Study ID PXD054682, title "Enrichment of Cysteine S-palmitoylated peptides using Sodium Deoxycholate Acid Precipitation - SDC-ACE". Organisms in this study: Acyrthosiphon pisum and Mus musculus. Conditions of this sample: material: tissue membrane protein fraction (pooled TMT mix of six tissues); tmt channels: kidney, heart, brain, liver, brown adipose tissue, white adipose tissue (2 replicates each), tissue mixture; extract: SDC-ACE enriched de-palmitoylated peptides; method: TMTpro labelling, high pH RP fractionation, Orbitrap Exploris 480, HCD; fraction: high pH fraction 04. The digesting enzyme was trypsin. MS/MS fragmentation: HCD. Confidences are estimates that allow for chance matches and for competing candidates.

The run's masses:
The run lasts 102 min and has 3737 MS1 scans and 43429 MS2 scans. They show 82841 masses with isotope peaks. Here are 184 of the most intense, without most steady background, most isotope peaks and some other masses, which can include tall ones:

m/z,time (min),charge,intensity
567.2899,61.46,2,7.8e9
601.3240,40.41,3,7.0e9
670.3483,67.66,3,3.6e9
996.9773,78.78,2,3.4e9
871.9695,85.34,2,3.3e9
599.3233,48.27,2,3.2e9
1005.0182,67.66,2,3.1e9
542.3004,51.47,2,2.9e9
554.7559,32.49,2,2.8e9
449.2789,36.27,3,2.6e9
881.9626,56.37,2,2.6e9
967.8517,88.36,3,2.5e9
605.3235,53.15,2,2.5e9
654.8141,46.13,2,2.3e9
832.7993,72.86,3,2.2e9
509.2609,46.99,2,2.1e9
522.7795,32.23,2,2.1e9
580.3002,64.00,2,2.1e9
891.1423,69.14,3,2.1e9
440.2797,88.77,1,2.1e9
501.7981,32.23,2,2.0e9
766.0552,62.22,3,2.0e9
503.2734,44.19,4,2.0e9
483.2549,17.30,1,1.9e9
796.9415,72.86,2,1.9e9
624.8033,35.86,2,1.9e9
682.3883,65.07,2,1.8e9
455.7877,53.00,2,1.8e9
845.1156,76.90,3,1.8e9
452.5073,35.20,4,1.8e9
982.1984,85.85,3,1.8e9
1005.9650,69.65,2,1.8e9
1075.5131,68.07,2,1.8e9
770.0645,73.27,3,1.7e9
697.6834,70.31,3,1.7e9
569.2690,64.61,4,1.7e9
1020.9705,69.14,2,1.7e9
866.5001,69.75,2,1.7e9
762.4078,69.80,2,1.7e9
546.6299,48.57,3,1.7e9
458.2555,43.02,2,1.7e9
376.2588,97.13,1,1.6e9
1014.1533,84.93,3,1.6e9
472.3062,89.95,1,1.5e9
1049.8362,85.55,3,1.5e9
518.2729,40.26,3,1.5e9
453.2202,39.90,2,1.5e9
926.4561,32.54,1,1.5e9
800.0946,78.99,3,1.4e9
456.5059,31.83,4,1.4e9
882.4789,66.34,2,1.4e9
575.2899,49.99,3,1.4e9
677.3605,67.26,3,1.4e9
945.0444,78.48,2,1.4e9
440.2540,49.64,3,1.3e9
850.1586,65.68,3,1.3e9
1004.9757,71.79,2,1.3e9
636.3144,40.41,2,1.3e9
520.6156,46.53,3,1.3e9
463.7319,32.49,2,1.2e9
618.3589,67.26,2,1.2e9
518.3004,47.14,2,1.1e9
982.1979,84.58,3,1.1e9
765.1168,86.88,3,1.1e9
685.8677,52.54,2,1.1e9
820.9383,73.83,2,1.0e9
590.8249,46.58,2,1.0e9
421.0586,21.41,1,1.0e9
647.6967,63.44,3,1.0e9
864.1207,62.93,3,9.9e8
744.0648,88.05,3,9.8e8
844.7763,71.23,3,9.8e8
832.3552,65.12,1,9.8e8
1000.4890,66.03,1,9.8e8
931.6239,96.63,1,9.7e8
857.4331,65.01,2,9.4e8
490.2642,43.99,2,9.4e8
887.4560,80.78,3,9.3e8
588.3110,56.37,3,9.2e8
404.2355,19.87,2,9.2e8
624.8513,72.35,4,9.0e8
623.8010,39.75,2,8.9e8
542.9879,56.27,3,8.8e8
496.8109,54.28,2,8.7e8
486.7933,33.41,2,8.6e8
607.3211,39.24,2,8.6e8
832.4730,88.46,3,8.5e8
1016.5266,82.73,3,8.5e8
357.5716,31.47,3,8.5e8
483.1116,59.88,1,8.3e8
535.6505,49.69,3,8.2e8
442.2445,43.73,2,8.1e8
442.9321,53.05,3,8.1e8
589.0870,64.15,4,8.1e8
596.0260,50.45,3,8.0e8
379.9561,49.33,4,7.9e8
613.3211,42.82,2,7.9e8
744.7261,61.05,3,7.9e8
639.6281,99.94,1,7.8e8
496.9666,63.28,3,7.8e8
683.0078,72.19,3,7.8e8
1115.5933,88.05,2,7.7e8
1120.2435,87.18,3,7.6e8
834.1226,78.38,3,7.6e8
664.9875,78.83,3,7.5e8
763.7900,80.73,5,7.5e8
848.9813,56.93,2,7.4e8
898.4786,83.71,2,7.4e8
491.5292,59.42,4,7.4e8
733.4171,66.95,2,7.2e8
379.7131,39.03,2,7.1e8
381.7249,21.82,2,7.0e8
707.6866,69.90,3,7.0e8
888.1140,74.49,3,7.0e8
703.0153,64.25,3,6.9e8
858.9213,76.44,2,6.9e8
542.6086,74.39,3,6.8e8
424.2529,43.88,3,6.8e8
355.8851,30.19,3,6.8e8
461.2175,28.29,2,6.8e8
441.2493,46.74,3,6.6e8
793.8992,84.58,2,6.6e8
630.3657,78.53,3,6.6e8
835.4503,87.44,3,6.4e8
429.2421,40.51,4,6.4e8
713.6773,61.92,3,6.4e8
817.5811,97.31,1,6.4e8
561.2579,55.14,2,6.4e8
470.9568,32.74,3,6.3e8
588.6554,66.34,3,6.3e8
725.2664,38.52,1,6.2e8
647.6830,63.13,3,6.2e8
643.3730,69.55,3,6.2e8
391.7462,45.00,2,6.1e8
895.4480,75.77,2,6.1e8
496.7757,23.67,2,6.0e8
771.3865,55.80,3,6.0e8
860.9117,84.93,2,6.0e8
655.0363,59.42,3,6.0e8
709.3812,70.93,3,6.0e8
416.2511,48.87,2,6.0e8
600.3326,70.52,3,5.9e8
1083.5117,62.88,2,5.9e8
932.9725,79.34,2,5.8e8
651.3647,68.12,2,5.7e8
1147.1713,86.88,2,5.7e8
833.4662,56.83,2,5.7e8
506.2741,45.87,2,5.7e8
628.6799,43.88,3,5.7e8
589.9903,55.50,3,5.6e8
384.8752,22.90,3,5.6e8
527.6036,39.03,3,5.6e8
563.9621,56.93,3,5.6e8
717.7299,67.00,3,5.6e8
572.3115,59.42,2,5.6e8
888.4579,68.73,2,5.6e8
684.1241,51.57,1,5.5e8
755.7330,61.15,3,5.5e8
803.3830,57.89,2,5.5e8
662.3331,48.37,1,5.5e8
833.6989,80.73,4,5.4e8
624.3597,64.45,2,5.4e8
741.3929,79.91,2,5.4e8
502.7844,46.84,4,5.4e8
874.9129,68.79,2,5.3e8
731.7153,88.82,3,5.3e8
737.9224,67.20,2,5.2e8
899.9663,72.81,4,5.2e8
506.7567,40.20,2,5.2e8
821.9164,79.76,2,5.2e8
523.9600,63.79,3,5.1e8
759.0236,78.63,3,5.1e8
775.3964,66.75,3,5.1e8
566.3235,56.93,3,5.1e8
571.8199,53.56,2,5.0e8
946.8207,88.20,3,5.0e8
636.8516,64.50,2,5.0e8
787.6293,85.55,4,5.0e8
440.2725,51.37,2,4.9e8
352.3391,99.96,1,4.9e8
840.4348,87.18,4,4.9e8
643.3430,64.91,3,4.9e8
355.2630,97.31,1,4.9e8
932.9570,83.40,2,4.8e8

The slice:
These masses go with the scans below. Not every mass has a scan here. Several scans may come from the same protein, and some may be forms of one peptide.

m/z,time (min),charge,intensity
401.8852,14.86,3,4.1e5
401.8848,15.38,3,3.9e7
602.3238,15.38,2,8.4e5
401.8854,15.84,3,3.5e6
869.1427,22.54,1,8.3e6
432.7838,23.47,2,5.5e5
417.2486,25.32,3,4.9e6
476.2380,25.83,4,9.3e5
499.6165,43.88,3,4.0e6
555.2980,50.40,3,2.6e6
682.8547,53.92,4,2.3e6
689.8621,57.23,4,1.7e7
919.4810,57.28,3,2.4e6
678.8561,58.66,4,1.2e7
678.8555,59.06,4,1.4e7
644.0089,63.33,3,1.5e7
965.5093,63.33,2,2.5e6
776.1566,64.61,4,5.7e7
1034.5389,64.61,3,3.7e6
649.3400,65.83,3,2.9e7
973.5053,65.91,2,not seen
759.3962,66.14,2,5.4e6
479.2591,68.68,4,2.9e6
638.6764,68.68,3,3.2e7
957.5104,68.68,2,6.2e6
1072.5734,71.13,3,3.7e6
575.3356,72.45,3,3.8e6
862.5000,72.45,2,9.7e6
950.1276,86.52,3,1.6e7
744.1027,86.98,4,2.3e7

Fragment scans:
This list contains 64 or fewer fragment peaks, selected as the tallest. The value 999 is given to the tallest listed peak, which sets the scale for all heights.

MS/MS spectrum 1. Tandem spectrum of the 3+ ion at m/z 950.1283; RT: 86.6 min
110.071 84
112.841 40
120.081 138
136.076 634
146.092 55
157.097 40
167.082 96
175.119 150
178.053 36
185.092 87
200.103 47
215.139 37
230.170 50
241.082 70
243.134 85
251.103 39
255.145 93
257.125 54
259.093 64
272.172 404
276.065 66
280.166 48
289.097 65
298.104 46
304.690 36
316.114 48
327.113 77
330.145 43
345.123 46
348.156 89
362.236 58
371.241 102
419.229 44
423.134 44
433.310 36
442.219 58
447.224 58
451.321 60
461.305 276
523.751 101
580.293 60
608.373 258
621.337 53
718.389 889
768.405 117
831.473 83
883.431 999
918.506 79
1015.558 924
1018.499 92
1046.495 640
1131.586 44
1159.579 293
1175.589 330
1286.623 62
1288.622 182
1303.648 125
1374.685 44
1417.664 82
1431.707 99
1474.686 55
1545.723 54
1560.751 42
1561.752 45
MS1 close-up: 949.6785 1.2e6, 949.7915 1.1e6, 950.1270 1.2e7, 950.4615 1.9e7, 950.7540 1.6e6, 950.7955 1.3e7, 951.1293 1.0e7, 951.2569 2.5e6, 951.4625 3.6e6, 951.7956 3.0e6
Possible identities: {"(+304.21)-GVFC(+57.02)DYLEEGAQC(+57.02)PSLPSYVPR": "99%"}
Source protein: UDP-glucuronosyltransferase 1A9 (Ugt1a9, Q62452)
Identified fragments:
120.081: imm F
136.076: imm Y
157.097: int. PS-CO
167.082: int. PS-H2O
175.119: y1
185.092: int. PS
200.103: int. AQ
215.139: int. LE-CO
241.082: int. EE-H2O
243.134: int. LE
251.103: int. SY
255.145: y2-NH3
257.125: int. GAQ
259.093: int. EE
272.172: y2
276.065: int. C(+57.02)D
289.097: int. QC(+57.02)
298.104: int. EEG-H2O
316.114: int. EEG
327.113: int. C(+57.02)PS-H2O
330.145: int. PSY-H2O
345.123: int. C(+57.02)PS
348.156: int. PSY
362.236: b1
371.241: y3
423.134: int. FC(+57.02)D
433.310: a2
447.224: int. PSYV
461.305: b2
608.373: b3
621.337: y5
718.389: y6
768.405: b4
831.473: y7
883.431: b5
918.506: y8
1015.558: y9
1018.499: a6
1046.495: b6
1131.586: a7
1159.579: b7
1175.589: y10
1286.623: y11-NH3
1288.622: b8
1303.648: y11
1374.685: y12
1417.664: b9
1431.707: y13
1474.686: b10
1545.723: b11
1560.751: y14
1561.752: y14 M+1

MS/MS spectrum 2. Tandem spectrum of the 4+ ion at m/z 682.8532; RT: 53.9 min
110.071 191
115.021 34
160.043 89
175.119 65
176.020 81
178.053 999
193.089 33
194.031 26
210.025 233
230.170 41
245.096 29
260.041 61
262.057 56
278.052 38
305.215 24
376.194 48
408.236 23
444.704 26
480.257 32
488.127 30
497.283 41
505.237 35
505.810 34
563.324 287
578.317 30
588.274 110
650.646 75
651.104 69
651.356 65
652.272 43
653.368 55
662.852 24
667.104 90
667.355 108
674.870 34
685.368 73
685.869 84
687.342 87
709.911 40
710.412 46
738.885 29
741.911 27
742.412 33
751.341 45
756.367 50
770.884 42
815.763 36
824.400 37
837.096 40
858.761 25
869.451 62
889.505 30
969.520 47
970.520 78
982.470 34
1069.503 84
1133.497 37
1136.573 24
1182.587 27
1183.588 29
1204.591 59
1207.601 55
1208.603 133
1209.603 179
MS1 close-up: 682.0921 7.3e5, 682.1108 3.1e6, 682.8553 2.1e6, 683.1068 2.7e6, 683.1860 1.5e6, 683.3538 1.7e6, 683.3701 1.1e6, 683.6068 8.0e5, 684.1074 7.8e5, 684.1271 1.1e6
Possible identities: {"(+304.21)-SADK(+304.21)DPM(+15.99)LLSGTHVM(+15.99)EGSGR": "99%"}
Source protein: a variant or close relative of Plasma membrane calcium-transporting ATPase 2 (Atp2b2, Q9R0K7)
Identified fragments:
110.071: imm H
175.119: y1
305.215: cleaved tag
376.194: y4
444.704: y8 2+
505.237: y5
505.810: b4 2+
563.324: b5 2+
588.274: y6-CH4SO
652.272: y6
685.368: b7 2+
685.869: b7 2+ M+1
687.342: y7-CH4SO
741.911: b8 2+
742.412: b8 2+ M+1
751.341: y7
824.400: y8-CH4SO
982.470: y10-CH4SO
1069.503: y11-CH4SO
1133.497: y11
1182.587: y12-CH4SO
1183.588: y12-CH4SO M+1

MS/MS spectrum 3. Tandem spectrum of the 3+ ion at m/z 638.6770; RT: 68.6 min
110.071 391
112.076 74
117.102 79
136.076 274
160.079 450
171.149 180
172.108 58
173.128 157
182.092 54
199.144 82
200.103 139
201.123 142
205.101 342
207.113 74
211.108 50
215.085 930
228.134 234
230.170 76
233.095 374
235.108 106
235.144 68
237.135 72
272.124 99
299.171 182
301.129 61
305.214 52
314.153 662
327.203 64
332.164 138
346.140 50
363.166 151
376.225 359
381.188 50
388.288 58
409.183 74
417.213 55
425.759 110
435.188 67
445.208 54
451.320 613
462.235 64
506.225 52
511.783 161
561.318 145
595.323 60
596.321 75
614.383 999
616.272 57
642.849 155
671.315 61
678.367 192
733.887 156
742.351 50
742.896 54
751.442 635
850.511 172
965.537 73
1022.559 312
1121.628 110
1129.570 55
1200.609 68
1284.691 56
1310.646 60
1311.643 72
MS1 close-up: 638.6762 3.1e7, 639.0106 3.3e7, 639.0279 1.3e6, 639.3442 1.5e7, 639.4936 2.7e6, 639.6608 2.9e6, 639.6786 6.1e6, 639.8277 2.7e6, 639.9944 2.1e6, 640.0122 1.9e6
Possible identities: {"MTVVQAYVGDVHYK(+304.21)": "99%"}
Source protein: Plasma membrane calcium-transporting ATPase 2 (Atp2b2, Q9R0K7)
Identified fragments:
110.071: imm H
136.076: imm Y
171.149: int. VV-CO
172.108: int. QA-CO
173.128: int. TV-CO
199.144: int. VV
200.103: int. QA
201.123: int. TV
205.101: a2
207.113: int. AY-CO
215.085: b2-H2O
228.134: int. VQ
233.095: b2
235.108: int. AY
237.135: int. VH
272.124: int. VGD
299.171: int. VQA
301.129: int. HY
305.214: cleaved tag
314.153: b3-H2O
327.203: int. VVQ
332.164: b3
363.166: int. QAY
376.225: y3 2+
409.183: int. GDVH
425.759: y4 2+
435.188: int. YVGD
451.320: y1
462.235: int. VQAY
511.783: y6 2+
561.318: y7 2+
614.383: y2
642.849: y8 2+
678.367: y9 2+
733.887: y10-NH3 2+
751.442: y3
850.511: y4
965.537: y5
1022.559: y6
1121.628: y7
1284.691: y8

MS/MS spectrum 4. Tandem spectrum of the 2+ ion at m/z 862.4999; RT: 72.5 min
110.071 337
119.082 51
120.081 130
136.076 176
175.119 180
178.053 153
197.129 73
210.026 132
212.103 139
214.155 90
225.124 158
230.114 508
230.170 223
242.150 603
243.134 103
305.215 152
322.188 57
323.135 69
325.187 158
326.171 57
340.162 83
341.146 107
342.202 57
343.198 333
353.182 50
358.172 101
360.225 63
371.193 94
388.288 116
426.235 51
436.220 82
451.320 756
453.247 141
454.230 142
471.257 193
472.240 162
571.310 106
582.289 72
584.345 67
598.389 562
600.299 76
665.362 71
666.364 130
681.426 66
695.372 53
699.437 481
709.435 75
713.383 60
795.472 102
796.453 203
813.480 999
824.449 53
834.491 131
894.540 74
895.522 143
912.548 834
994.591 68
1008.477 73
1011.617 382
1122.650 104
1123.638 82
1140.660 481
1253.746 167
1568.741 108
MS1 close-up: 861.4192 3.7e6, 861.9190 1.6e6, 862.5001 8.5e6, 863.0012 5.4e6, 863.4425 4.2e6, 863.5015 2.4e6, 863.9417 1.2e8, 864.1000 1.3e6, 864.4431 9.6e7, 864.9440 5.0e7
Possible identities: {"IQTQIEVVNTFK(+304.21)": "99%"}
Source protein: a variant or close relative of Plasma membrane calcium-transporting ATPase 2 (Atp2b2, Q9R0K7)
Identified fragments:
120.081: imm F
212.103: int. QT-H2O
214.155: a2
225.124: b2-NH3
230.114: int. QT
242.150: b2
243.134: int. IE
305.215: cleaved tag
325.187: b3-H2O
326.171: b3-NH3
340.162: int. QTQ-H2O
342.202: int. IEV
343.198: b3
353.182: int. QIE-H2O
358.172: int. QTQ
371.193: int. QIE
451.320: y1
453.247: b4-H2O
454.230: b4-NH3
471.257: b4
472.240: int. TQIE
584.345: b5
598.389: y2
681.426: y3-H2O
695.372: b6-H2O
699.437: y3
713.383: b6
795.472: y4-H2O
796.453: y4-NH3
813.480: y4
894.540: y5-H2O
895.522: y5-NH3
912.548: y5
994.591: y6-NH3
1011.617: y6
1122.650: y7-H2O
1123.638: y7-NH3
1140.660: y7
1253.746: y8

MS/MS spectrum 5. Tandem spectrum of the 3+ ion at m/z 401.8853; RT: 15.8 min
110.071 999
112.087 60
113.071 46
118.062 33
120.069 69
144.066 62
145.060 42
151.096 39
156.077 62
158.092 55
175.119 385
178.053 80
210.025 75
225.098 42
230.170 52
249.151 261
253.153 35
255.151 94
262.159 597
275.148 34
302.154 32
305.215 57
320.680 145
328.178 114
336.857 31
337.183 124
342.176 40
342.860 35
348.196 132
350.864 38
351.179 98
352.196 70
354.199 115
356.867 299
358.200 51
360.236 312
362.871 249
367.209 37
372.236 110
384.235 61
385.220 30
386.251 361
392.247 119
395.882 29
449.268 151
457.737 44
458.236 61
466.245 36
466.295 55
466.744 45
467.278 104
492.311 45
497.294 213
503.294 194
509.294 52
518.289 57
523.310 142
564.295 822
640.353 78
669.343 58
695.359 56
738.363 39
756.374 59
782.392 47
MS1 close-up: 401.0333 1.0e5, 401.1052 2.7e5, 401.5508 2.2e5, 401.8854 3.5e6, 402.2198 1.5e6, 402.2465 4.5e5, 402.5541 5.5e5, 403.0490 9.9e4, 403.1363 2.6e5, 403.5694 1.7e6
Possible identities: {"(+304.21)-SGDTHNIR": "45%", "(+304.21)-SGDHTNIR": "30%"}
The order of two neighbouring residues is in doubt.
Source protein: Methyltransferase-like protein 22 (A0A8R2NMU0, Acyrthosiphon pisum), if the peptide is right
Identified fragments, assuming the first:
110.071: imm H
112.087: imm R-NH3
158.092: y1-NH3
175.119: y1
305.215: cleaved tag
320.680: y5 2+
384.235: y3-H2O
385.220: y3-NH3
392.247: b1
395.882: parent-H2O 3+
449.268: b2
564.295: b3
640.353: y5

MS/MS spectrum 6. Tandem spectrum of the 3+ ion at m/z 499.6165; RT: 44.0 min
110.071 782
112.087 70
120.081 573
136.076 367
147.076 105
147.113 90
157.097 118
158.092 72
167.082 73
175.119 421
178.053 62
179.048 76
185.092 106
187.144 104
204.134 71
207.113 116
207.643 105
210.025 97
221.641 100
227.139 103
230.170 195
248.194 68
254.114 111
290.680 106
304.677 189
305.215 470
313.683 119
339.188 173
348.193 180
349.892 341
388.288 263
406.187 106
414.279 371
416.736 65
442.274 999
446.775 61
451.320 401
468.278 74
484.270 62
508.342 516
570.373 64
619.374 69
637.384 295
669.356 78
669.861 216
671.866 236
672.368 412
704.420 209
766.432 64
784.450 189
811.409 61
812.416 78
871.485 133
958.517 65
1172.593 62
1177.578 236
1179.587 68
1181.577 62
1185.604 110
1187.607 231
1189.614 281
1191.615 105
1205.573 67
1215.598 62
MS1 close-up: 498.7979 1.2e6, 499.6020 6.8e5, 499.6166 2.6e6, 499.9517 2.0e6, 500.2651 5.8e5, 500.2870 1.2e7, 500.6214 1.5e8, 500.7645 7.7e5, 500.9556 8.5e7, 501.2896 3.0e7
Possible identities: {"(+304.21)-HPSSFEGK(+304.21)": "99%"}
Source protein: Lathosterol oxidase (Sc5d, O88822)
Identified fragments:
110.071: imm H
120.081: imm F
157.097: int. PS-CO
167.082: int. PS-H2O
185.092: int. PS
221.641: b1 2+
304.677: b3-H2O 2+
305.215: cleaved tag
313.683: b3 2+
348.193: b4-H2O 2+
414.279: a1
442.274: b1
451.320: y1
508.342: y2
619.374: y3-H2O
637.384: y3
784.450: y4
871.485: y5
958.517: y6

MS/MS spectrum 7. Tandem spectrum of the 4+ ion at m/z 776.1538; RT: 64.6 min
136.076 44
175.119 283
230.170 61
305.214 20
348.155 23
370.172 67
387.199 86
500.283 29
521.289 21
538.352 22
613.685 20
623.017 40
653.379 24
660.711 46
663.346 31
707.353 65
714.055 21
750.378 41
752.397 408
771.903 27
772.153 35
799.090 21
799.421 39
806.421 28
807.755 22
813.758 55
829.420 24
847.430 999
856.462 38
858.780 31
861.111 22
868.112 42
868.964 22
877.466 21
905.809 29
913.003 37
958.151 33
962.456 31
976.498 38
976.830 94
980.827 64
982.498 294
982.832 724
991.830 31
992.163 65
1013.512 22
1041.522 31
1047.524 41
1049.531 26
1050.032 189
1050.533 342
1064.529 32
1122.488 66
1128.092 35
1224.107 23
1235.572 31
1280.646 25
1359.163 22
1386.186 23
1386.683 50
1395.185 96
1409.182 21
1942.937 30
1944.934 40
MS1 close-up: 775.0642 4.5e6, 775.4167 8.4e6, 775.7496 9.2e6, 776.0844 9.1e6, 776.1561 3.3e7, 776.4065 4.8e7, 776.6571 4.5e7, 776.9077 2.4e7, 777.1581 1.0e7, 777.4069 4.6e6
Possible identities: {"(+304.21)-SEGEVARC(+57.02)K(+304.21)QLIC(+57.02)DPSYIPDR": "99%"}
Source protein: Rab GDP dissociation inhibitor alpha (Gdi1, P50396)
Identified fragments:
136.076: imm Y
175.119: y1
305.214: cleaved tag
348.155: int. PSY
370.172: y3-NH3
387.199: y3
500.283: y4
521.289: b2
623.017: b11 3+
660.711: b12 3+
663.346: y5
707.353: b4
714.055: b13 3+
750.378: y6
752.397: b14 3+
771.903: parent-NH3 4+
772.153: parent-NH3 4+ M+1
799.090: y17 3+
799.421: y17 3+ M+1
806.421: b5
813.758: b16 3+
829.420: y7-H2O
847.430: y7
861.111: y19 3+
868.112: b17 3+
868.964: b10-NH3 2+
877.466: b6
905.809: b18 3+
962.456: y8
976.498: b20 3+
976.830: b20 3+ M+1
1122.488: y9
1128.092: b14 2+
1235.572: y10

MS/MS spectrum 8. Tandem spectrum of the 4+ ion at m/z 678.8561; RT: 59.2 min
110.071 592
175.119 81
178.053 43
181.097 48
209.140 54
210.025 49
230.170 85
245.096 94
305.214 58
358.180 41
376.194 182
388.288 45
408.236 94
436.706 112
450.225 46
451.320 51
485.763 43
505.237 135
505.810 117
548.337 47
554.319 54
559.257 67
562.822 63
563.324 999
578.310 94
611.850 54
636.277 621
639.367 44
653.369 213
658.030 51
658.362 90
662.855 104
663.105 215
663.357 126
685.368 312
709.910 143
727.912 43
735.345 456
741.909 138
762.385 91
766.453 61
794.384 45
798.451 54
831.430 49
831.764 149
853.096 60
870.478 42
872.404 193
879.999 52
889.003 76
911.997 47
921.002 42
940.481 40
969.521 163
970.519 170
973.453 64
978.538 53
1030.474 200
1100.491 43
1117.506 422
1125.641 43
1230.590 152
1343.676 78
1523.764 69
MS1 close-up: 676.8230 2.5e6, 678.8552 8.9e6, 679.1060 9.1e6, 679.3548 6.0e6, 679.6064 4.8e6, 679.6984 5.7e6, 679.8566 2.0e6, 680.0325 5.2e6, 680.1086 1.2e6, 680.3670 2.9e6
Relative to scan 2, this peptide measures about 15.99 Da lighter. Recurring here: scan 2's b4 2+, b5 2+, b7 2+, b8 2+, y1, y4 and y5. Shifted by that mass, divided by the ion's charge: that scan's y6 to 636.277, y7 to 735.345, y8 2+ to 436.706, y11 to 1117.506.
Possible identities: {"(+304.21)-SADK(+304.21)DPM(+15.99)LLSGTHVMEGSGR": "99%"}
Source protein: a variant or close relative of Plasma membrane calcium-transporting ATPase 2 (Atp2b2, Q9R0K7)
Identified fragments:
110.071: imm H
175.119: y1
245.096: int. PM(+15.99)
305.214: cleaved tag
358.180: y4-H2O
376.194: y4
436.706: y8 2+
505.237: y5
505.810: b4 2+
548.337: int. DK(+304.21)
554.319: b5-H2O 2+
559.257: y11 2+
563.324: b5 2+
578.310: b3
611.850: b6 2+
636.277: y6
662.855: parent-CH4SO 4+
663.105: parent-CH4SO 4+ M+1
663.357: parent-CH4SO 4+ M+2
685.368: b7 2+
735.345: y7
741.909: b8 2+
762.385: y15-CH4SO 2+
794.384: y15 2+
798.451: b9 2+
870.478: b11 2+
872.404: y8
911.997: b12-H2O 2+
921.002: b12 2+
973.453: y9
1030.474: y10
1117.506: y11
1125.641: b5
1230.590: y12
1343.676: y13
1523.764: y15-CH4SO

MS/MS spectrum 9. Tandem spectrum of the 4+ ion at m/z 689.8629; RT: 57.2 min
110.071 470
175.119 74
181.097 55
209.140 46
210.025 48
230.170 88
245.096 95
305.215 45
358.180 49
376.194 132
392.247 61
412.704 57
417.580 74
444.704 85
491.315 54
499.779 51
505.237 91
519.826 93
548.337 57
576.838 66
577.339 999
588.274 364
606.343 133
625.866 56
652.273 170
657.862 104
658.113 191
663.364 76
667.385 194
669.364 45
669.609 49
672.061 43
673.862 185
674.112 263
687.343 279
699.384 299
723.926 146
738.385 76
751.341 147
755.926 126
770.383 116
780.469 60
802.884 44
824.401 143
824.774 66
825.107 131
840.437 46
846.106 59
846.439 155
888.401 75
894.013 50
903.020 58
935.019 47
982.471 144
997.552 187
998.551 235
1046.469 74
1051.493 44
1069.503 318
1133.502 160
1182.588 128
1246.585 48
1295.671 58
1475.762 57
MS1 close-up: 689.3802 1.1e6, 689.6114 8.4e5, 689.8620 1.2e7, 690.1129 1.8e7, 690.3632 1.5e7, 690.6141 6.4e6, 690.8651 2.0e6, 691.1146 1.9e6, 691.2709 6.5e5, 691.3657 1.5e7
Possible identities: {"(+304.21)-SVDK(+304.21)DPM(+15.99)LLSGTHVM(+15.99)EGSGR": "99%"}
Source protein: Plasma membrane calcium-transporting ATPase 2 (Atp2b2, Q9R0K7)
Identified fragments:
110.071: imm H
175.119: y1
245.096: int. PM(+15.99)
305.215: cleaved tag
358.180: y4-H2O
376.194: y4
392.247: b1
412.704: y8-CH4SO 2+
444.704: y8 2+
491.315: b2
505.237: y5
519.826: b4 2+
548.337: int. DK(+304.21)
577.339: b5 2+
588.274: y6-CH4SO
606.343: b3
625.866: b6 2+
652.273: y6
663.364: int. DK(+304.21)D
669.364: b13 3+
673.862: parent-CH4SO 4+
674.112: parent-CH4SO 4+ M+1
687.343: y7-CH4SO
699.384: b7 2+
751.341: y7
755.926: b8 2+
824.401: y8-CH4SO
888.401: y8
935.019: b12 2+
982.471: y10-CH4SO
1046.469: y10
1069.503: y11-CH4SO
1133.502: y11
1182.588: y12-CH4SO
1246.585: y12
1295.671: y13-CH4SO

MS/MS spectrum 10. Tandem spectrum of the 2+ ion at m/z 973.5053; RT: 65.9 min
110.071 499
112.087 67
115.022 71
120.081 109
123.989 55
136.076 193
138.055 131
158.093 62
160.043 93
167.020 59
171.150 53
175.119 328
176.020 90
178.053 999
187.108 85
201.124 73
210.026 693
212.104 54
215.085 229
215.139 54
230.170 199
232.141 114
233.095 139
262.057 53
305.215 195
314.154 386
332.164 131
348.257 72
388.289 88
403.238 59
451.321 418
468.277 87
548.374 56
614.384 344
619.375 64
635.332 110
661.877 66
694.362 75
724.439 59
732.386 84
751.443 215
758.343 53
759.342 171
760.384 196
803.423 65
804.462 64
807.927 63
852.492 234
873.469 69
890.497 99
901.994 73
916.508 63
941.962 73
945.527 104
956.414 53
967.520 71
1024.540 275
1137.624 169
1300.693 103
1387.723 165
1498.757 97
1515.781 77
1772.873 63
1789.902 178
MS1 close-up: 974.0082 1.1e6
Possible identities: {"MTVVQSYLGDTHYK(+304.21)": "99%"}
Source protein: a variant or close relative of Plasma membrane calcium-transporting ATPase 2 (Atp2b2, Q9R0K7)
Identified fragments:
110.071: imm H
136.076: imm Y
201.124: int. TV
215.085: b2-H2O
233.095: b2
305.215: cleaved tag
314.154: b3-H2O
332.164: b3
451.321: y1
614.384: y2
694.362: y9 2+
751.443: y3
807.927: y11 2+
852.492: y4
967.520: y5
1024.540: y6
1137.624: y7
1300.693: y8
1387.723: y9
1498.757: y10-NH3
1515.781: y10

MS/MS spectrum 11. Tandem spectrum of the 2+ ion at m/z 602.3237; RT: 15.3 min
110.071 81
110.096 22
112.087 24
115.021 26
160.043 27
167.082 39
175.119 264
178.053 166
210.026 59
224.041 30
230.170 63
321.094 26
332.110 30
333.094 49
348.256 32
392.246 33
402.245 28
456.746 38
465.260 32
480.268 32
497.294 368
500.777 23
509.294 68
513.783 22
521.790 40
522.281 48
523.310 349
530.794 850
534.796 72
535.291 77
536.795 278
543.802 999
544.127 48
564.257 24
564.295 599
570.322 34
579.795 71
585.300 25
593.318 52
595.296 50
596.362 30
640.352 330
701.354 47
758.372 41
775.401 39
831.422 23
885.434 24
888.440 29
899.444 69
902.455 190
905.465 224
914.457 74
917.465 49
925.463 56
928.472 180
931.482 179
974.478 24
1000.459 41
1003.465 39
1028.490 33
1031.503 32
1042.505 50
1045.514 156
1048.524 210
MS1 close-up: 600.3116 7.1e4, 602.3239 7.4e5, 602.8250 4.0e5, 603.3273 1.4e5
Possible identities: {"(+304.21)-SGDTHNIR": "85%"}
Source protein: Methyltransferase-like protein 22 (A0A8R2NMU0, Acyrthosiphon pisum)
Identified fragments:
110.071: imm H
112.087: imm R-NH3
175.119: y1
392.246: b1
402.245: y3
522.281: y4-NH3
564.295: b3
593.318: parent-H2O 2+
640.352: y5

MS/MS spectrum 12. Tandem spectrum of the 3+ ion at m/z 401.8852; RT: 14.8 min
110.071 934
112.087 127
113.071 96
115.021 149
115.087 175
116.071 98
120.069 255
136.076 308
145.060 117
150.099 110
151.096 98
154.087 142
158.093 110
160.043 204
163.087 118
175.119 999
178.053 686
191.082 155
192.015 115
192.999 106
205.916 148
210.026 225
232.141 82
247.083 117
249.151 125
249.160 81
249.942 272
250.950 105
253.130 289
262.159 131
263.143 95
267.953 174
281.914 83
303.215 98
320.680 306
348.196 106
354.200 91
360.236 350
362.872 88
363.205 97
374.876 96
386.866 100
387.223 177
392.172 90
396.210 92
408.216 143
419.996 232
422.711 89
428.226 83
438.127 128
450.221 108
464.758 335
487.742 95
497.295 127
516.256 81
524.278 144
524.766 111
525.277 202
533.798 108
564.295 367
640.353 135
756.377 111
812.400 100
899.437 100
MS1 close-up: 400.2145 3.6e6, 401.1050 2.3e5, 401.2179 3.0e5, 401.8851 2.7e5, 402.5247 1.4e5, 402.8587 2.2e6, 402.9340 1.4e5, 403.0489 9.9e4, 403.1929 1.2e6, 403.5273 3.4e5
The same neutral mass as scan 11, in a different charge state. Shared peaks include scan 11's b3, y1 and y5.
Possible identities: {"(+304.21)-SGDTHNIR": "80%"}
Source protein: Methyltransferase-like protein 22 (A0A8R2NMU0, Acyrthosiphon pisum), if the peptide is right
Identified fragments:
110.071: imm H
112.087: imm R-NH3
158.093: y1-NH3
175.119: y1
320.680: y5 2+
396.210: parent-NH3 3+
564.295: b3
640.353: y5
812.400: y7

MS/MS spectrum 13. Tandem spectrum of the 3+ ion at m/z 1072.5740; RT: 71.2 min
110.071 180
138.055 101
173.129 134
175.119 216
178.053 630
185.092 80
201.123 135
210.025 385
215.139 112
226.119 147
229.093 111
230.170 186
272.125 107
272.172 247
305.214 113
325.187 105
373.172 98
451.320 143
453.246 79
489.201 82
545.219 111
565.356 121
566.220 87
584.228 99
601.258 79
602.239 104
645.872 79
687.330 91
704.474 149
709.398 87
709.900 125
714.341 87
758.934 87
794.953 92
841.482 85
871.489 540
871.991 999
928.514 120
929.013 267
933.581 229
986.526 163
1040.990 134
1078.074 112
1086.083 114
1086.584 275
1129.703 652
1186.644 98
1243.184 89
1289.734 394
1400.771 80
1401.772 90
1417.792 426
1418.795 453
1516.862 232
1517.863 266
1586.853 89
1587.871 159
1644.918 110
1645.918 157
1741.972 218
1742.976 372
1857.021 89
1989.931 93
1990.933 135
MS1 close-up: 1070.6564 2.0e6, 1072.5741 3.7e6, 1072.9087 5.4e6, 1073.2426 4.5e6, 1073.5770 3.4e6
Possible identities: {"TSTTNGGILTVSIDNPGAVQC(+57.02)PVTQK(+304.21)PR": "90%"}
Source protein: UAP56-interacting factor (Fyttd1, Q91Z49)
Identified fragments:
175.119: y1
226.119: int. PGA
229.093: int. NGG
272.125: b3-H2O
272.172: y2
305.214: cleaved tag
325.187: int. PGAV
373.172: b4-H2O
453.246: int. PGAVQ
545.219: b6-NH3
565.356: y7 2+
601.258: b7-H2O
602.239: b7-NH3
704.474: y3
709.398: y9 2+
709.900: y9 2+ M+1
714.341: b8-H2O
758.934: y10 2+
871.489: y13 2+
871.991: y13 2+ M+1
928.514: y14 2+
933.581: y5
1086.083: y17 2+
1086.584: y17 2+ M+1
1129.703: y7
1289.734: y8
1400.771: y9-NH3
1401.772: y9-NH3 M+1
1417.792: y9
1418.795: y9 M+1
1516.862: y10
1517.863: y10 M+1
1644.918: y12
1645.918: y12 M+1
1741.972: y13
1742.976: y13 M+1

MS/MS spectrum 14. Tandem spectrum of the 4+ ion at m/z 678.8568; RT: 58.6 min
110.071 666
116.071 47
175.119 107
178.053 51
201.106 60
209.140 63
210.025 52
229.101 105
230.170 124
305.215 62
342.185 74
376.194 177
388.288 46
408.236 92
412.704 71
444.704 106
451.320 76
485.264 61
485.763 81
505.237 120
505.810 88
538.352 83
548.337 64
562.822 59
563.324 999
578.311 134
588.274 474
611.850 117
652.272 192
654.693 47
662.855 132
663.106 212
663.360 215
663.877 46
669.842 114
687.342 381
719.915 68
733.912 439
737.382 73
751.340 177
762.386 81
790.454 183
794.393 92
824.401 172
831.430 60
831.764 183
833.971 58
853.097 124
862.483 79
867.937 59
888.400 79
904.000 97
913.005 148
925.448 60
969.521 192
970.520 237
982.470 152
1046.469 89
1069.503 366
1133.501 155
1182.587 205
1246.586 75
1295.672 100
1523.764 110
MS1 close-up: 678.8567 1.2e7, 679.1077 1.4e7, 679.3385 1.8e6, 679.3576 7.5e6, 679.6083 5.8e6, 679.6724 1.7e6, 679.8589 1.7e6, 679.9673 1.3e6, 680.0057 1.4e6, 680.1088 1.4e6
The same precursor as scan 8. A modification may sit on another residue here, which would move the fragments between the two sites. Recurring here: scan 8's b3, b4 2+, b5 2+, b6 2+, y1, y4, y5 and y15 2+.
Possible identities: {"(+304.21)-SADK(+304.21)DPMLLSGTHVM(+15.99)EGSGR": "99%"}
Source protein: a variant or close relative of Plasma membrane calcium-transporting ATPase 2 (Atp2b2, Q9R0K7)
Identified fragments:
110.071: imm H
175.119: y1
201.106: int. PM-CO
229.101: int. PM
305.215: cleaved tag
342.185: int. PML
376.194: y4
412.704: y8-CH4SO 2+
444.704: y8 2+
505.237: y5
505.810: b4 2+
548.337: int. DK(+304.21)
563.324: b5 2+
578.311: b3
588.274: y6-CH4SO
611.850: b6 2+
652.272: y6
654.693: b13 3+
662.855: parent-CH4SO 4+
663.106: parent-CH4SO 4+ M+1
663.360: int. DK(+304.21)D
687.342: y7-CH4SO
733.912: b8 2+
751.340: y7
762.386: y15-CH4SO 2+
790.454: b9 2+
794.393: y15 2+
824.401: y8-CH4SO
833.971: b10 2+
862.483: b11 2+
888.400: y8
904.000: b12-H2O 2+
913.005: b12 2+
925.448: y9-CH4SO
982.470: y10-CH4SO
1046.469: y10
1069.503: y11-CH4SO
1133.501: y11
1182.587: y12-CH4SO
1246.586: y12
1295.672: y13-CH4SO
1523.764: y15-CH4SO

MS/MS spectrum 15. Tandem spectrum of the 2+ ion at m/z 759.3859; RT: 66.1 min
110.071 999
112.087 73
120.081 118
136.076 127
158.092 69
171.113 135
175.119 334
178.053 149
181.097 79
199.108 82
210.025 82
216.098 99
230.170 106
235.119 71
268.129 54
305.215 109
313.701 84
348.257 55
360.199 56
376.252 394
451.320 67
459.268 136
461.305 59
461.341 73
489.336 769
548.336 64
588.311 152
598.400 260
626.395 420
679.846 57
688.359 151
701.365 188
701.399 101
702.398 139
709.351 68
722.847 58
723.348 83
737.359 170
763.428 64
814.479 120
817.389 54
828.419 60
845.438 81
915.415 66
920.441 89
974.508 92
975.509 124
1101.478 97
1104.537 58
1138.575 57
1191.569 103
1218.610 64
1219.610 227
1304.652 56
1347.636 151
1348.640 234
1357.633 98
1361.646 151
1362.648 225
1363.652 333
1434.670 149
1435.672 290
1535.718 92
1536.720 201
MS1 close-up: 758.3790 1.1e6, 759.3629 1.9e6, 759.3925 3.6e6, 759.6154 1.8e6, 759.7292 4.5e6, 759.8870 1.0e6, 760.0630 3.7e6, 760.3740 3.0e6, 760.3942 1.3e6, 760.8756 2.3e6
Possible identities: unassigned

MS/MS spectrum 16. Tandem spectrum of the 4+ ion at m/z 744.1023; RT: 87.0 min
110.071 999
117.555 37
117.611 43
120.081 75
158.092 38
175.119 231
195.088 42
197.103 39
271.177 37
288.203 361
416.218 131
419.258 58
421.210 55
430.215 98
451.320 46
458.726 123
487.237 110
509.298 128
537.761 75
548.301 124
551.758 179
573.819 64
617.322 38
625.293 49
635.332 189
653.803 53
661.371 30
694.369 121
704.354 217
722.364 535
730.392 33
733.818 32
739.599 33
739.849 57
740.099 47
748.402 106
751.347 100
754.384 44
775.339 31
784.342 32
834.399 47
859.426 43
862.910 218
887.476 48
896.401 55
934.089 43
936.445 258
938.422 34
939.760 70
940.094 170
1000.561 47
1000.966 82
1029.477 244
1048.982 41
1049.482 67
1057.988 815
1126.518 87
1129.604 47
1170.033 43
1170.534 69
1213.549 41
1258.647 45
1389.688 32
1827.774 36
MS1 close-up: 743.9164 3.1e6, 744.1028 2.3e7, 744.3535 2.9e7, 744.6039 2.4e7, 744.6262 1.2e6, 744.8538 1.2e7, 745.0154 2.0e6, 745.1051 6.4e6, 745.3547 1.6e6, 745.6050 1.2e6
Possible identities: {"(+304.21)-NESSHGGEFGC(+57.02)TMEELRSLMELR": "99%"}
Source protein: Plasma membrane calcium-transporting ATPase 2 (Atp2b2, Q9R0K7)
Identified fragments:
110.071: imm H
120.081: imm F
158.092: y1-NH3
175.119: y1
195.088: int. HG
271.177: y2-NH3
288.203: y2
419.258: b1
421.210: b5-H2O 2+
430.215: b5 2+
458.726: b6 2+
487.237: b7 2+
509.298: y8 2+
548.301: b2
551.758: b8 2+
573.819: y9 2+
617.322: b3-H2O
625.293: b9 2+
635.332: b3
653.803: b10 2+
661.371: y5
694.369: a4
704.354: b4-H2O
722.364: b4
730.392: y6-H2O
733.818: b11 2+
739.599: parent-H2O 4+
739.849: parent-NH3 4+
740.099: parent-NH3 4+ M+1
748.402: y6
751.347: y19 3+
754.384: y12 2+
775.339: b12-H2O 2+
784.342: b12 2+
834.399: y13 2+
859.426: b5
862.910: y14 2+
887.476: y7-NH3
936.445: y15 2+
1000.561: y8-NH3
1000.966: y16 2+
1029.477: y17 2+
1048.982: y18-H2O 2+
1049.482: y18-NH3 2+
1057.988: y18 2+
1126.518: y19 2+
1129.604: y9-NH3
1170.033: y20 2+
1170.534: y20 2+ M+1
1213.549: b19 2+
1258.647: y10-NH3
1389.688: y11-NH3
1827.774: b14

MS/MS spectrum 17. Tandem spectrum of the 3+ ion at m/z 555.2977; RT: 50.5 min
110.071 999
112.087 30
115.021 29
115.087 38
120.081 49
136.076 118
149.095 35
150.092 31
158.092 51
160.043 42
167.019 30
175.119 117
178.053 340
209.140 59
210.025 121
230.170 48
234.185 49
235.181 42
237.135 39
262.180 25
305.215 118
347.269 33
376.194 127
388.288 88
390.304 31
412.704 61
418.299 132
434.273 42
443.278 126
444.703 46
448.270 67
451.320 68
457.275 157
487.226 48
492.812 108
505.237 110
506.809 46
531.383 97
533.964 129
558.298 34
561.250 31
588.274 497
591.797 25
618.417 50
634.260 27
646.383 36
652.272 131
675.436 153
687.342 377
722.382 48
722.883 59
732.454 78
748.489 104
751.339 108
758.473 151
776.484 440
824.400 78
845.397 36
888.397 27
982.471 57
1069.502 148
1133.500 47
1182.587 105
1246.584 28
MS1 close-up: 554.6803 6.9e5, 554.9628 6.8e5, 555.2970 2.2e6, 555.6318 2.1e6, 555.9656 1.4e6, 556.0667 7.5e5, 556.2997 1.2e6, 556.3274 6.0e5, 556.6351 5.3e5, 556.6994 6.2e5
Relative to scan 8, the neutral mass is about 1048.52 Da lighter. Recurring here: that scan's y1, y4 and y5.
Possible identities: {"(+304.21)-LLSGTHVM(+15.99)EGSGR": "99%"}
Source protein: Plasma membrane calcium-transporting ATPase 2 (Atp2b2, Q9R0K7) (or a close relative)
Identified fragments:
110.071: imm H
112.087: imm R-NH3
158.092: y1-NH3
175.119: y1
209.140: int. HV-CO
237.135: int. HV
305.215: cleaved tag
376.194: y4
390.304: a1
412.704: y8-CH4SO 2+
418.299: b1
444.703: y8 2+
448.270: b6-H2O 2+
457.275: b6 2+
487.226: y5-H2O
505.237: y5
506.809: b7 2+
531.383: b2
533.964: parent-CH4SO 3+
588.274: y6-CH4SO
618.417: b3
634.260: y6-H2O
652.272: y6
675.436: b4
687.342: y7-CH4SO
748.489: a5
751.339: y7
758.473: b5-H2O
776.484: b5
824.400: y8-CH4SO
888.397: y8
982.471: y10-CH4SO
1069.502: y11-CH4SO
1133.500: y11
1182.587: y12-CH4SO
1246.584: y12

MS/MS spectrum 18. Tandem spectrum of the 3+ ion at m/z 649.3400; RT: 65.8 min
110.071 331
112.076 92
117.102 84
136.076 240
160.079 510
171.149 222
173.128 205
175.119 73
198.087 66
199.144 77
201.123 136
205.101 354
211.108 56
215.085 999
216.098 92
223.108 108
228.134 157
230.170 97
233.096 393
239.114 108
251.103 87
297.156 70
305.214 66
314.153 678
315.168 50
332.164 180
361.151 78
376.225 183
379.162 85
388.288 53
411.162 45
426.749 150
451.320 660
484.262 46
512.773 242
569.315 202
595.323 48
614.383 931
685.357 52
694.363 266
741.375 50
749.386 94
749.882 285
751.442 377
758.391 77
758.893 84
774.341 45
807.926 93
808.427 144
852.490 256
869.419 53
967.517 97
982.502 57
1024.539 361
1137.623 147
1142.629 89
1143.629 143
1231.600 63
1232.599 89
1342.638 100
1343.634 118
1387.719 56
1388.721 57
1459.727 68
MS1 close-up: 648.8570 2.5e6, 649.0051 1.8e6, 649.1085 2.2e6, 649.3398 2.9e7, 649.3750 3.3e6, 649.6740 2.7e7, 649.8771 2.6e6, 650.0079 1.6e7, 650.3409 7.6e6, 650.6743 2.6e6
The same neutral mass as scan 10, in a different charge state and at about the same time. Recurring here: that scan's y3, y4, y5, y6, y7, y9, y9 2+ and y11 2+.
Possible identities: {"MTVVQSYLGDTHYK(+304.21)": "99%"}
Source protein: a variant or close relative of Plasma membrane calcium-transporting ATPase 2 (Atp2b2, Q9R0K7)
Identified fragments:
110.071: imm H
136.076: imm Y
171.149: int. VV-CO
173.128: int. TV-CO
198.087: int. QS-H2O
199.144: int. VV
201.123: int. TV
205.101: a2
215.085: b2-H2O
216.098: int. QS
223.108: int. SY-CO
228.134: int. VQ
233.096: b2
239.114: int. TH
251.103: int. SY
297.156: int. VQS-H2O
305.214: cleaved tag
314.153: b3-H2O
315.168: int. VQS
332.164: b3
361.151: int. QSY-H2O
376.225: y3 2+
379.162: int. QSY
411.162: int. GDTH
426.749: y4 2+
451.320: y1
484.262: y5 2+
512.773: y6 2+
569.315: y7 2+
614.383: y2
685.357: y9-H2O 2+
694.363: y9 2+
749.386: y10-H2O 2+
749.882: y10-NH3 2+
751.442: y3
758.391: y10 2+
758.893: y10 2+ M+1
807.926: y11 2+
808.427: y11 2+ M+1
852.490: y4
967.517: y5
1024.539: y6
1137.623: y7
1387.719: y9
1388.721: y9 M+1

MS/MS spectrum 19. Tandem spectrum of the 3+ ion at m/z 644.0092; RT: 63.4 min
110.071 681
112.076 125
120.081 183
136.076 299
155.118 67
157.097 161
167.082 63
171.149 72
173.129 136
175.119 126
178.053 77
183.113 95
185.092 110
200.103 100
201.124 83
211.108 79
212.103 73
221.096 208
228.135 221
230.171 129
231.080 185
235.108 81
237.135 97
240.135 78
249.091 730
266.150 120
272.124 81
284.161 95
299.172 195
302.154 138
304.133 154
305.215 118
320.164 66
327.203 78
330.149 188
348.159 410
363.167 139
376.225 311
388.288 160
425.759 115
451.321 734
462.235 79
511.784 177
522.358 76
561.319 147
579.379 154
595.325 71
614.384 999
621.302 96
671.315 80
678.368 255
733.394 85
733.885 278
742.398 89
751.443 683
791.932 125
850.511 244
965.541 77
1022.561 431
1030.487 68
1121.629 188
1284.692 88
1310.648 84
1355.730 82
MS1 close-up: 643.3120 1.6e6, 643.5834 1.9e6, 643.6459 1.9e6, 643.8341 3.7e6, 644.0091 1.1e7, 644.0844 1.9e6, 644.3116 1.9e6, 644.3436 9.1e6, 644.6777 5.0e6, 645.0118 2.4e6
Compared with scan 3, the neutral mass is about 16.00 Da heavier. Recurring here: that scan's y4 2+, y5, y6, y6 2+, y7, y7 2+, y8 and y9 2+. Shifted by that mass: scan 3's b2 to 249.091, b3 to 348.159.
Possible identities: {"M(+15.99)TVVQAYVGDVHYK(+304.21)": "99%"}
Source protein: Plasma membrane calcium-transporting ATPase 2 (Atp2b2, Q9R0K7)
Identified fragments:
110.071: imm H
136.076: imm Y
157.097: int. VG
173.129: int. TV-CO
183.113: int. TV-H2O
185.092: b2-CH4SO
200.103: int. QA
201.124: int. TV
221.096: a2
228.135: int. VQ
231.080: b2-H2O
235.108: int. AY
237.135: int. VH
249.091: b2
272.124: int. VGD
284.161: b3-CH4SO
299.172: int. VQA
305.215: cleaved tag
320.164: a3
327.203: int. VVQ
330.149: b3-H2O
348.159: b3
363.167: int. QAY
376.225: y3 2+
425.759: y4 2+
451.321: y1
462.235: int. VQAY
511.784: y6 2+
561.319: y7 2+
614.384: y2
678.368: y9 2+
733.394: y10-H2O 2+
733.885: y10-NH3 2+
742.398: y10 2+
751.443: y3
791.932: y11 2+
850.511: y4
965.541: y5
1022.561: y6
1121.629: y7
1284.692: y8
1355.730: y9

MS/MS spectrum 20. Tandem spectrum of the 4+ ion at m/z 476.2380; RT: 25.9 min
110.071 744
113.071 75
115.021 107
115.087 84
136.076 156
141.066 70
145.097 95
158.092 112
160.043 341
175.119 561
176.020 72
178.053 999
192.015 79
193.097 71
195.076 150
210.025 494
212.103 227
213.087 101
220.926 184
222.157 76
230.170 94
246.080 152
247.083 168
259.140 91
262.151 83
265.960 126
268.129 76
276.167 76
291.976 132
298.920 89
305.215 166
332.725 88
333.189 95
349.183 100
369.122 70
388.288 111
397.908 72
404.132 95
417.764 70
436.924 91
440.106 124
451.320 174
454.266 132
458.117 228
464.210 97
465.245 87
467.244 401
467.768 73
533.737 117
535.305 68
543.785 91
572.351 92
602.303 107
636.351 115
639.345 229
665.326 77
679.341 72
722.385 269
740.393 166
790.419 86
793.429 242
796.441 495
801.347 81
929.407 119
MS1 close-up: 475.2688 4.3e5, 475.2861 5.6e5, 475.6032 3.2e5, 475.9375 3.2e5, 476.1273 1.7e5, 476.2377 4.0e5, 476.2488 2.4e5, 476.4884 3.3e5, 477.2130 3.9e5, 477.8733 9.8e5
Possible identities: {"(+304.21)-ETTVTHQEAHDSSR": "99%"}
Source protein: HCLS1-associated protein X-1 (Hax1, O35387)
Identified fragments:
110.071: imm H
158.092: y1-NH3
175.119: y1
262.151: y2
305.215: cleaved tag
349.183: y3
464.210: y4
533.737: y9 2+
535.305: b2
636.351: b3
801.347: y7
929.407: y8

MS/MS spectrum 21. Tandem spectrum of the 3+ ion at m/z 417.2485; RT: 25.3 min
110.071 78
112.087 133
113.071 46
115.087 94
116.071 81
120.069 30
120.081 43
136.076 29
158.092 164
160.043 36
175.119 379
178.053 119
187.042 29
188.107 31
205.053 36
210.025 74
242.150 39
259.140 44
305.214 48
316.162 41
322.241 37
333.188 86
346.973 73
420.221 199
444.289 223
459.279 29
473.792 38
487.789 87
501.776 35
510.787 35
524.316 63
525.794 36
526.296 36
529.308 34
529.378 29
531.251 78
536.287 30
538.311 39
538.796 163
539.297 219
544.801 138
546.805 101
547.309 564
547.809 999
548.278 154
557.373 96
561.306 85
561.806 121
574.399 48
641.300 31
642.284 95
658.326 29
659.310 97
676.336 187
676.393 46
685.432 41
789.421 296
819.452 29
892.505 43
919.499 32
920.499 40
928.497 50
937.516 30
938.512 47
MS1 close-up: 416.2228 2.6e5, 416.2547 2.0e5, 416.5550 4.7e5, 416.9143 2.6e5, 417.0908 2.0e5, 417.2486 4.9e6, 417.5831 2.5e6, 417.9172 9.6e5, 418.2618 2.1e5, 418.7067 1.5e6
Possible identities: {"(+304.21)-RLQQSGTR": "99%"}
Source protein: UAP56-interacting factor (Fyttd1, Q91Z49)
Identified fragments:
112.087: imm R-NH3
158.092: y1-NH3
175.119: y1
259.140: y2-NH3
305.214: cleaved tag
316.162: y3-NH3
333.188: y3
420.221: y4
459.279: b5 2+
487.789: b6 2+
529.308: b7-H2O 2+
531.251: y5-NH3
538.311: b7 2+
548.278: y5
557.373: b2-NH3
574.399: b2
658.326: y6-H2O
659.310: y6-NH3
676.336: y6
685.432: b3-NH3
789.421: y7

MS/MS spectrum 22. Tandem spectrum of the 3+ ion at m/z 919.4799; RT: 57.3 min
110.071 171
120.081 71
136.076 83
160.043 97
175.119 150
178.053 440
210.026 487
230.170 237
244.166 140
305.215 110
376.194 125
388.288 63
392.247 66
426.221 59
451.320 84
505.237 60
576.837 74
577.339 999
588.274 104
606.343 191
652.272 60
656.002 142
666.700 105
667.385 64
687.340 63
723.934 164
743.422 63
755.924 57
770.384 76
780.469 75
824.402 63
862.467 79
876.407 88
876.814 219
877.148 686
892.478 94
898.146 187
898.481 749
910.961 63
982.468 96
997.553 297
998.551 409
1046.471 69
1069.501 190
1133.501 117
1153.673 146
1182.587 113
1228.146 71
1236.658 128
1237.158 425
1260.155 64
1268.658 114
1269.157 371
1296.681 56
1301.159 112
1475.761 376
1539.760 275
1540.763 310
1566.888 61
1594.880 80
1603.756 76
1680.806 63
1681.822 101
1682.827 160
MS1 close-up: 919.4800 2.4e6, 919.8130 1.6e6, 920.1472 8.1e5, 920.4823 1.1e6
Same neutral mass as scan 9, at another charge and at about the same time. The peaks in common include that scan's b5 2+, b8 2+, y1, y4, y5, y6, y10 and y11.
Possible identities: {"(+304.21)-SVDK(+304.21)DPM(+15.99)LLSGTHVM(+15.99)EGSGR": "99%"}
Source protein: Plasma membrane calcium-transporting ATPase 2 (Atp2b2, Q9R0K7)
Identified fragments:
110.071: imm H
175.119: y1
305.215: cleaved tag
376.194: y4
392.247: b1
505.237: y5
577.339: b5 2+
588.274: y6-CH4SO
606.343: b3
652.272: y6
687.340: y7-CH4SO
755.924: b8 2+
824.402: y8-CH4SO
898.146: parent-CH4SO 3+
982.468: y10-CH4SO
1046.471: y10
1069.501: y11-CH4SO
1133.501: y11
1153.673: b5
1182.587: y12-CH4SO
1539.760: y15-CH4SO
1540.763: y15-CH4SO M+1
1603.756: y15

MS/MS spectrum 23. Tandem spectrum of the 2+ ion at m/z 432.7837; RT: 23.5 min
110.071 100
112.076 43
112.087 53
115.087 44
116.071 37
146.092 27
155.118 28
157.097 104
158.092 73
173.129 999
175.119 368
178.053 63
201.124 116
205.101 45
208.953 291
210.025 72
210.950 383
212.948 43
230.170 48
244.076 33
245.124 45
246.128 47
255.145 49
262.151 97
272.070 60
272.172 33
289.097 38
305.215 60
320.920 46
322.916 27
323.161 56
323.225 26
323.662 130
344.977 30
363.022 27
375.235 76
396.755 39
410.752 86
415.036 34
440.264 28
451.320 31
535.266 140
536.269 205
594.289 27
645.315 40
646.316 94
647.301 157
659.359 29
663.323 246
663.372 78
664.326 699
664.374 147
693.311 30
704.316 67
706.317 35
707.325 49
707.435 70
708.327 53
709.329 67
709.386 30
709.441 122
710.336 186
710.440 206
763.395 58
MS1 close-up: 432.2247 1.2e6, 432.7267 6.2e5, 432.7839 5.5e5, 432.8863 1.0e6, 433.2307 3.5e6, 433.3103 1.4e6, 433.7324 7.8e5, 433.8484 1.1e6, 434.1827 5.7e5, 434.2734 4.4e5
Possible identities: no reliable match

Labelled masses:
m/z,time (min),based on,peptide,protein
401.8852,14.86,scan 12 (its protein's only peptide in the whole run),(+304.21)-SGDTHNIR (uncertain),"Methyltransferase-like protein 22 (A0A8R2NMU0), if the peptide is right (rests on one peptide)"
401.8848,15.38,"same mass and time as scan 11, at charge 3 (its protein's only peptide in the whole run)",(+304.21)-SGDTHNIR,Methyltransferase-like protein 22 (A0A8R2NMU0) (rests on one peptide)
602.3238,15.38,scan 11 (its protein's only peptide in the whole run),(+304.21)-SGDTHNIR,Methyltransferase-like protein 22 (A0A8R2NMU0) (rests on one peptide)
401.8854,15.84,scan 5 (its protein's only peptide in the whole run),(+304.21)-SGDTHNIR (only a guess),"Methyltransferase-like protein 22 (A0A8R2NMU0), if the peptide is right (rests on one peptide)"
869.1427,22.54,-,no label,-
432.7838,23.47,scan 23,no label,-
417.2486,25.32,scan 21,(+304.21)-RLQQSGTR,Fyttd1
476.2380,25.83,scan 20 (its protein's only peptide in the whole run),(+304.21)-ETTVTHQEAHDSSR,Hax1 (rests on one peptide)
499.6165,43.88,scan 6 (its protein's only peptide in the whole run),(+304.21)-HPSSFEGK(+304.21),Sc5d (rests on one peptide)
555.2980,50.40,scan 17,(+304.21)-LLSGTHVM(+15.99)EGSGR,Atp2b2 (or a close relative)
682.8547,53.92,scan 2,(+304.21)-SADK(+304.21)DPM(+15.99)LLSGTHVM(+15.99)EGSGR,a variant or close relative of Atp2b2
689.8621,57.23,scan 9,(+304.21)-SVDK(+304.21)DPM(+15.99)LLSGTHVM(+15.99)EGSGR,Atp2b2
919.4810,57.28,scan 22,(+304.21)-SVDK(+304.21)DPM(+15.99)LLSGTHVM(+15.99)EGSGR,Atp2b2
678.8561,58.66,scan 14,(+304.21)-SADK(+304.21)DPMLLSGTHVM(+15.99)EGSGR,a variant or close relative of Atp2b2
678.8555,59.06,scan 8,(+304.21)-SADK(+304.21)DPM(+15.99)LLSGTHVMEGSGR,a variant or close relative of Atp2b2
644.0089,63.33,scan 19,M(+15.99)TVVQAYVGDVHYK(+304.21),Atp2b2
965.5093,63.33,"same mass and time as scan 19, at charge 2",M(+15.99)TVVQAYVGDVHYK(+304.21),Atp2b2
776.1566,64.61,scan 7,(+304.21)-SEGEVARC(+57.02)K(+304.21)QLIC(+57.02)DPSYIPDR,Gdi1
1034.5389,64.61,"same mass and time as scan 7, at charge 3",(+304.21)-SEGEVARC(+57.02)K(+304.21)QLIC(+57.02)DPSYIPDR,Gdi1
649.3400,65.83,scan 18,MTVVQSYLGDTHYK(+304.21),a variant or close relative of Atp2b2
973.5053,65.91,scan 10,MTVVQSYLGDTHYK(+304.21),a variant or close relative of Atp2b2
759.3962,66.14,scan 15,no label,-
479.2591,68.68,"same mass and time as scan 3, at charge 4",MTVVQAYVGDVHYK(+304.21),Atp2b2
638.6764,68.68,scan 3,MTVVQAYVGDVHYK(+304.21),Atp2b2
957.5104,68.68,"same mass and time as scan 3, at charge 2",MTVVQAYVGDVHYK(+304.21),Atp2b2
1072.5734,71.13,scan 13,TSTTNGGILTVSIDNPGAVQC(+57.02)PVTQK(+304.21)PR,Fyttd1
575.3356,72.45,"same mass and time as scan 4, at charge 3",IQTQIEVVNTFK(+304.21),a variant or close relative of Atp2b2
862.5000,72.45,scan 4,IQTQIEVVNTFK(+304.21),a variant or close relative of Atp2b2
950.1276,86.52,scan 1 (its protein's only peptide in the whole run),(+304.21)-GVFC(+57.02)DYLEEGAQC(+57.02)PSLPSYVPR,Ugt1a9 (rests on one peptide)
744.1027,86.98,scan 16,(+304.21)-NESSHGGEFGC(+57.02)TMEELRSLMELR,Atp2b2

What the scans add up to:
- Scans 2, 3, 4, 8, 9, 10, 14, 16, 17, 18, 19 and 22: 7 peptides of Plasma membrane calcium-transporting ATPase 2 (Atp2b2, Q9R0K7) or of its close relatives.
- Scans 13 and 21: 2 peptides of UAP56-interacting factor (Fyttd1, Q91Z49). These scans cover residues 56-63 and 221-248 of its 317 residues.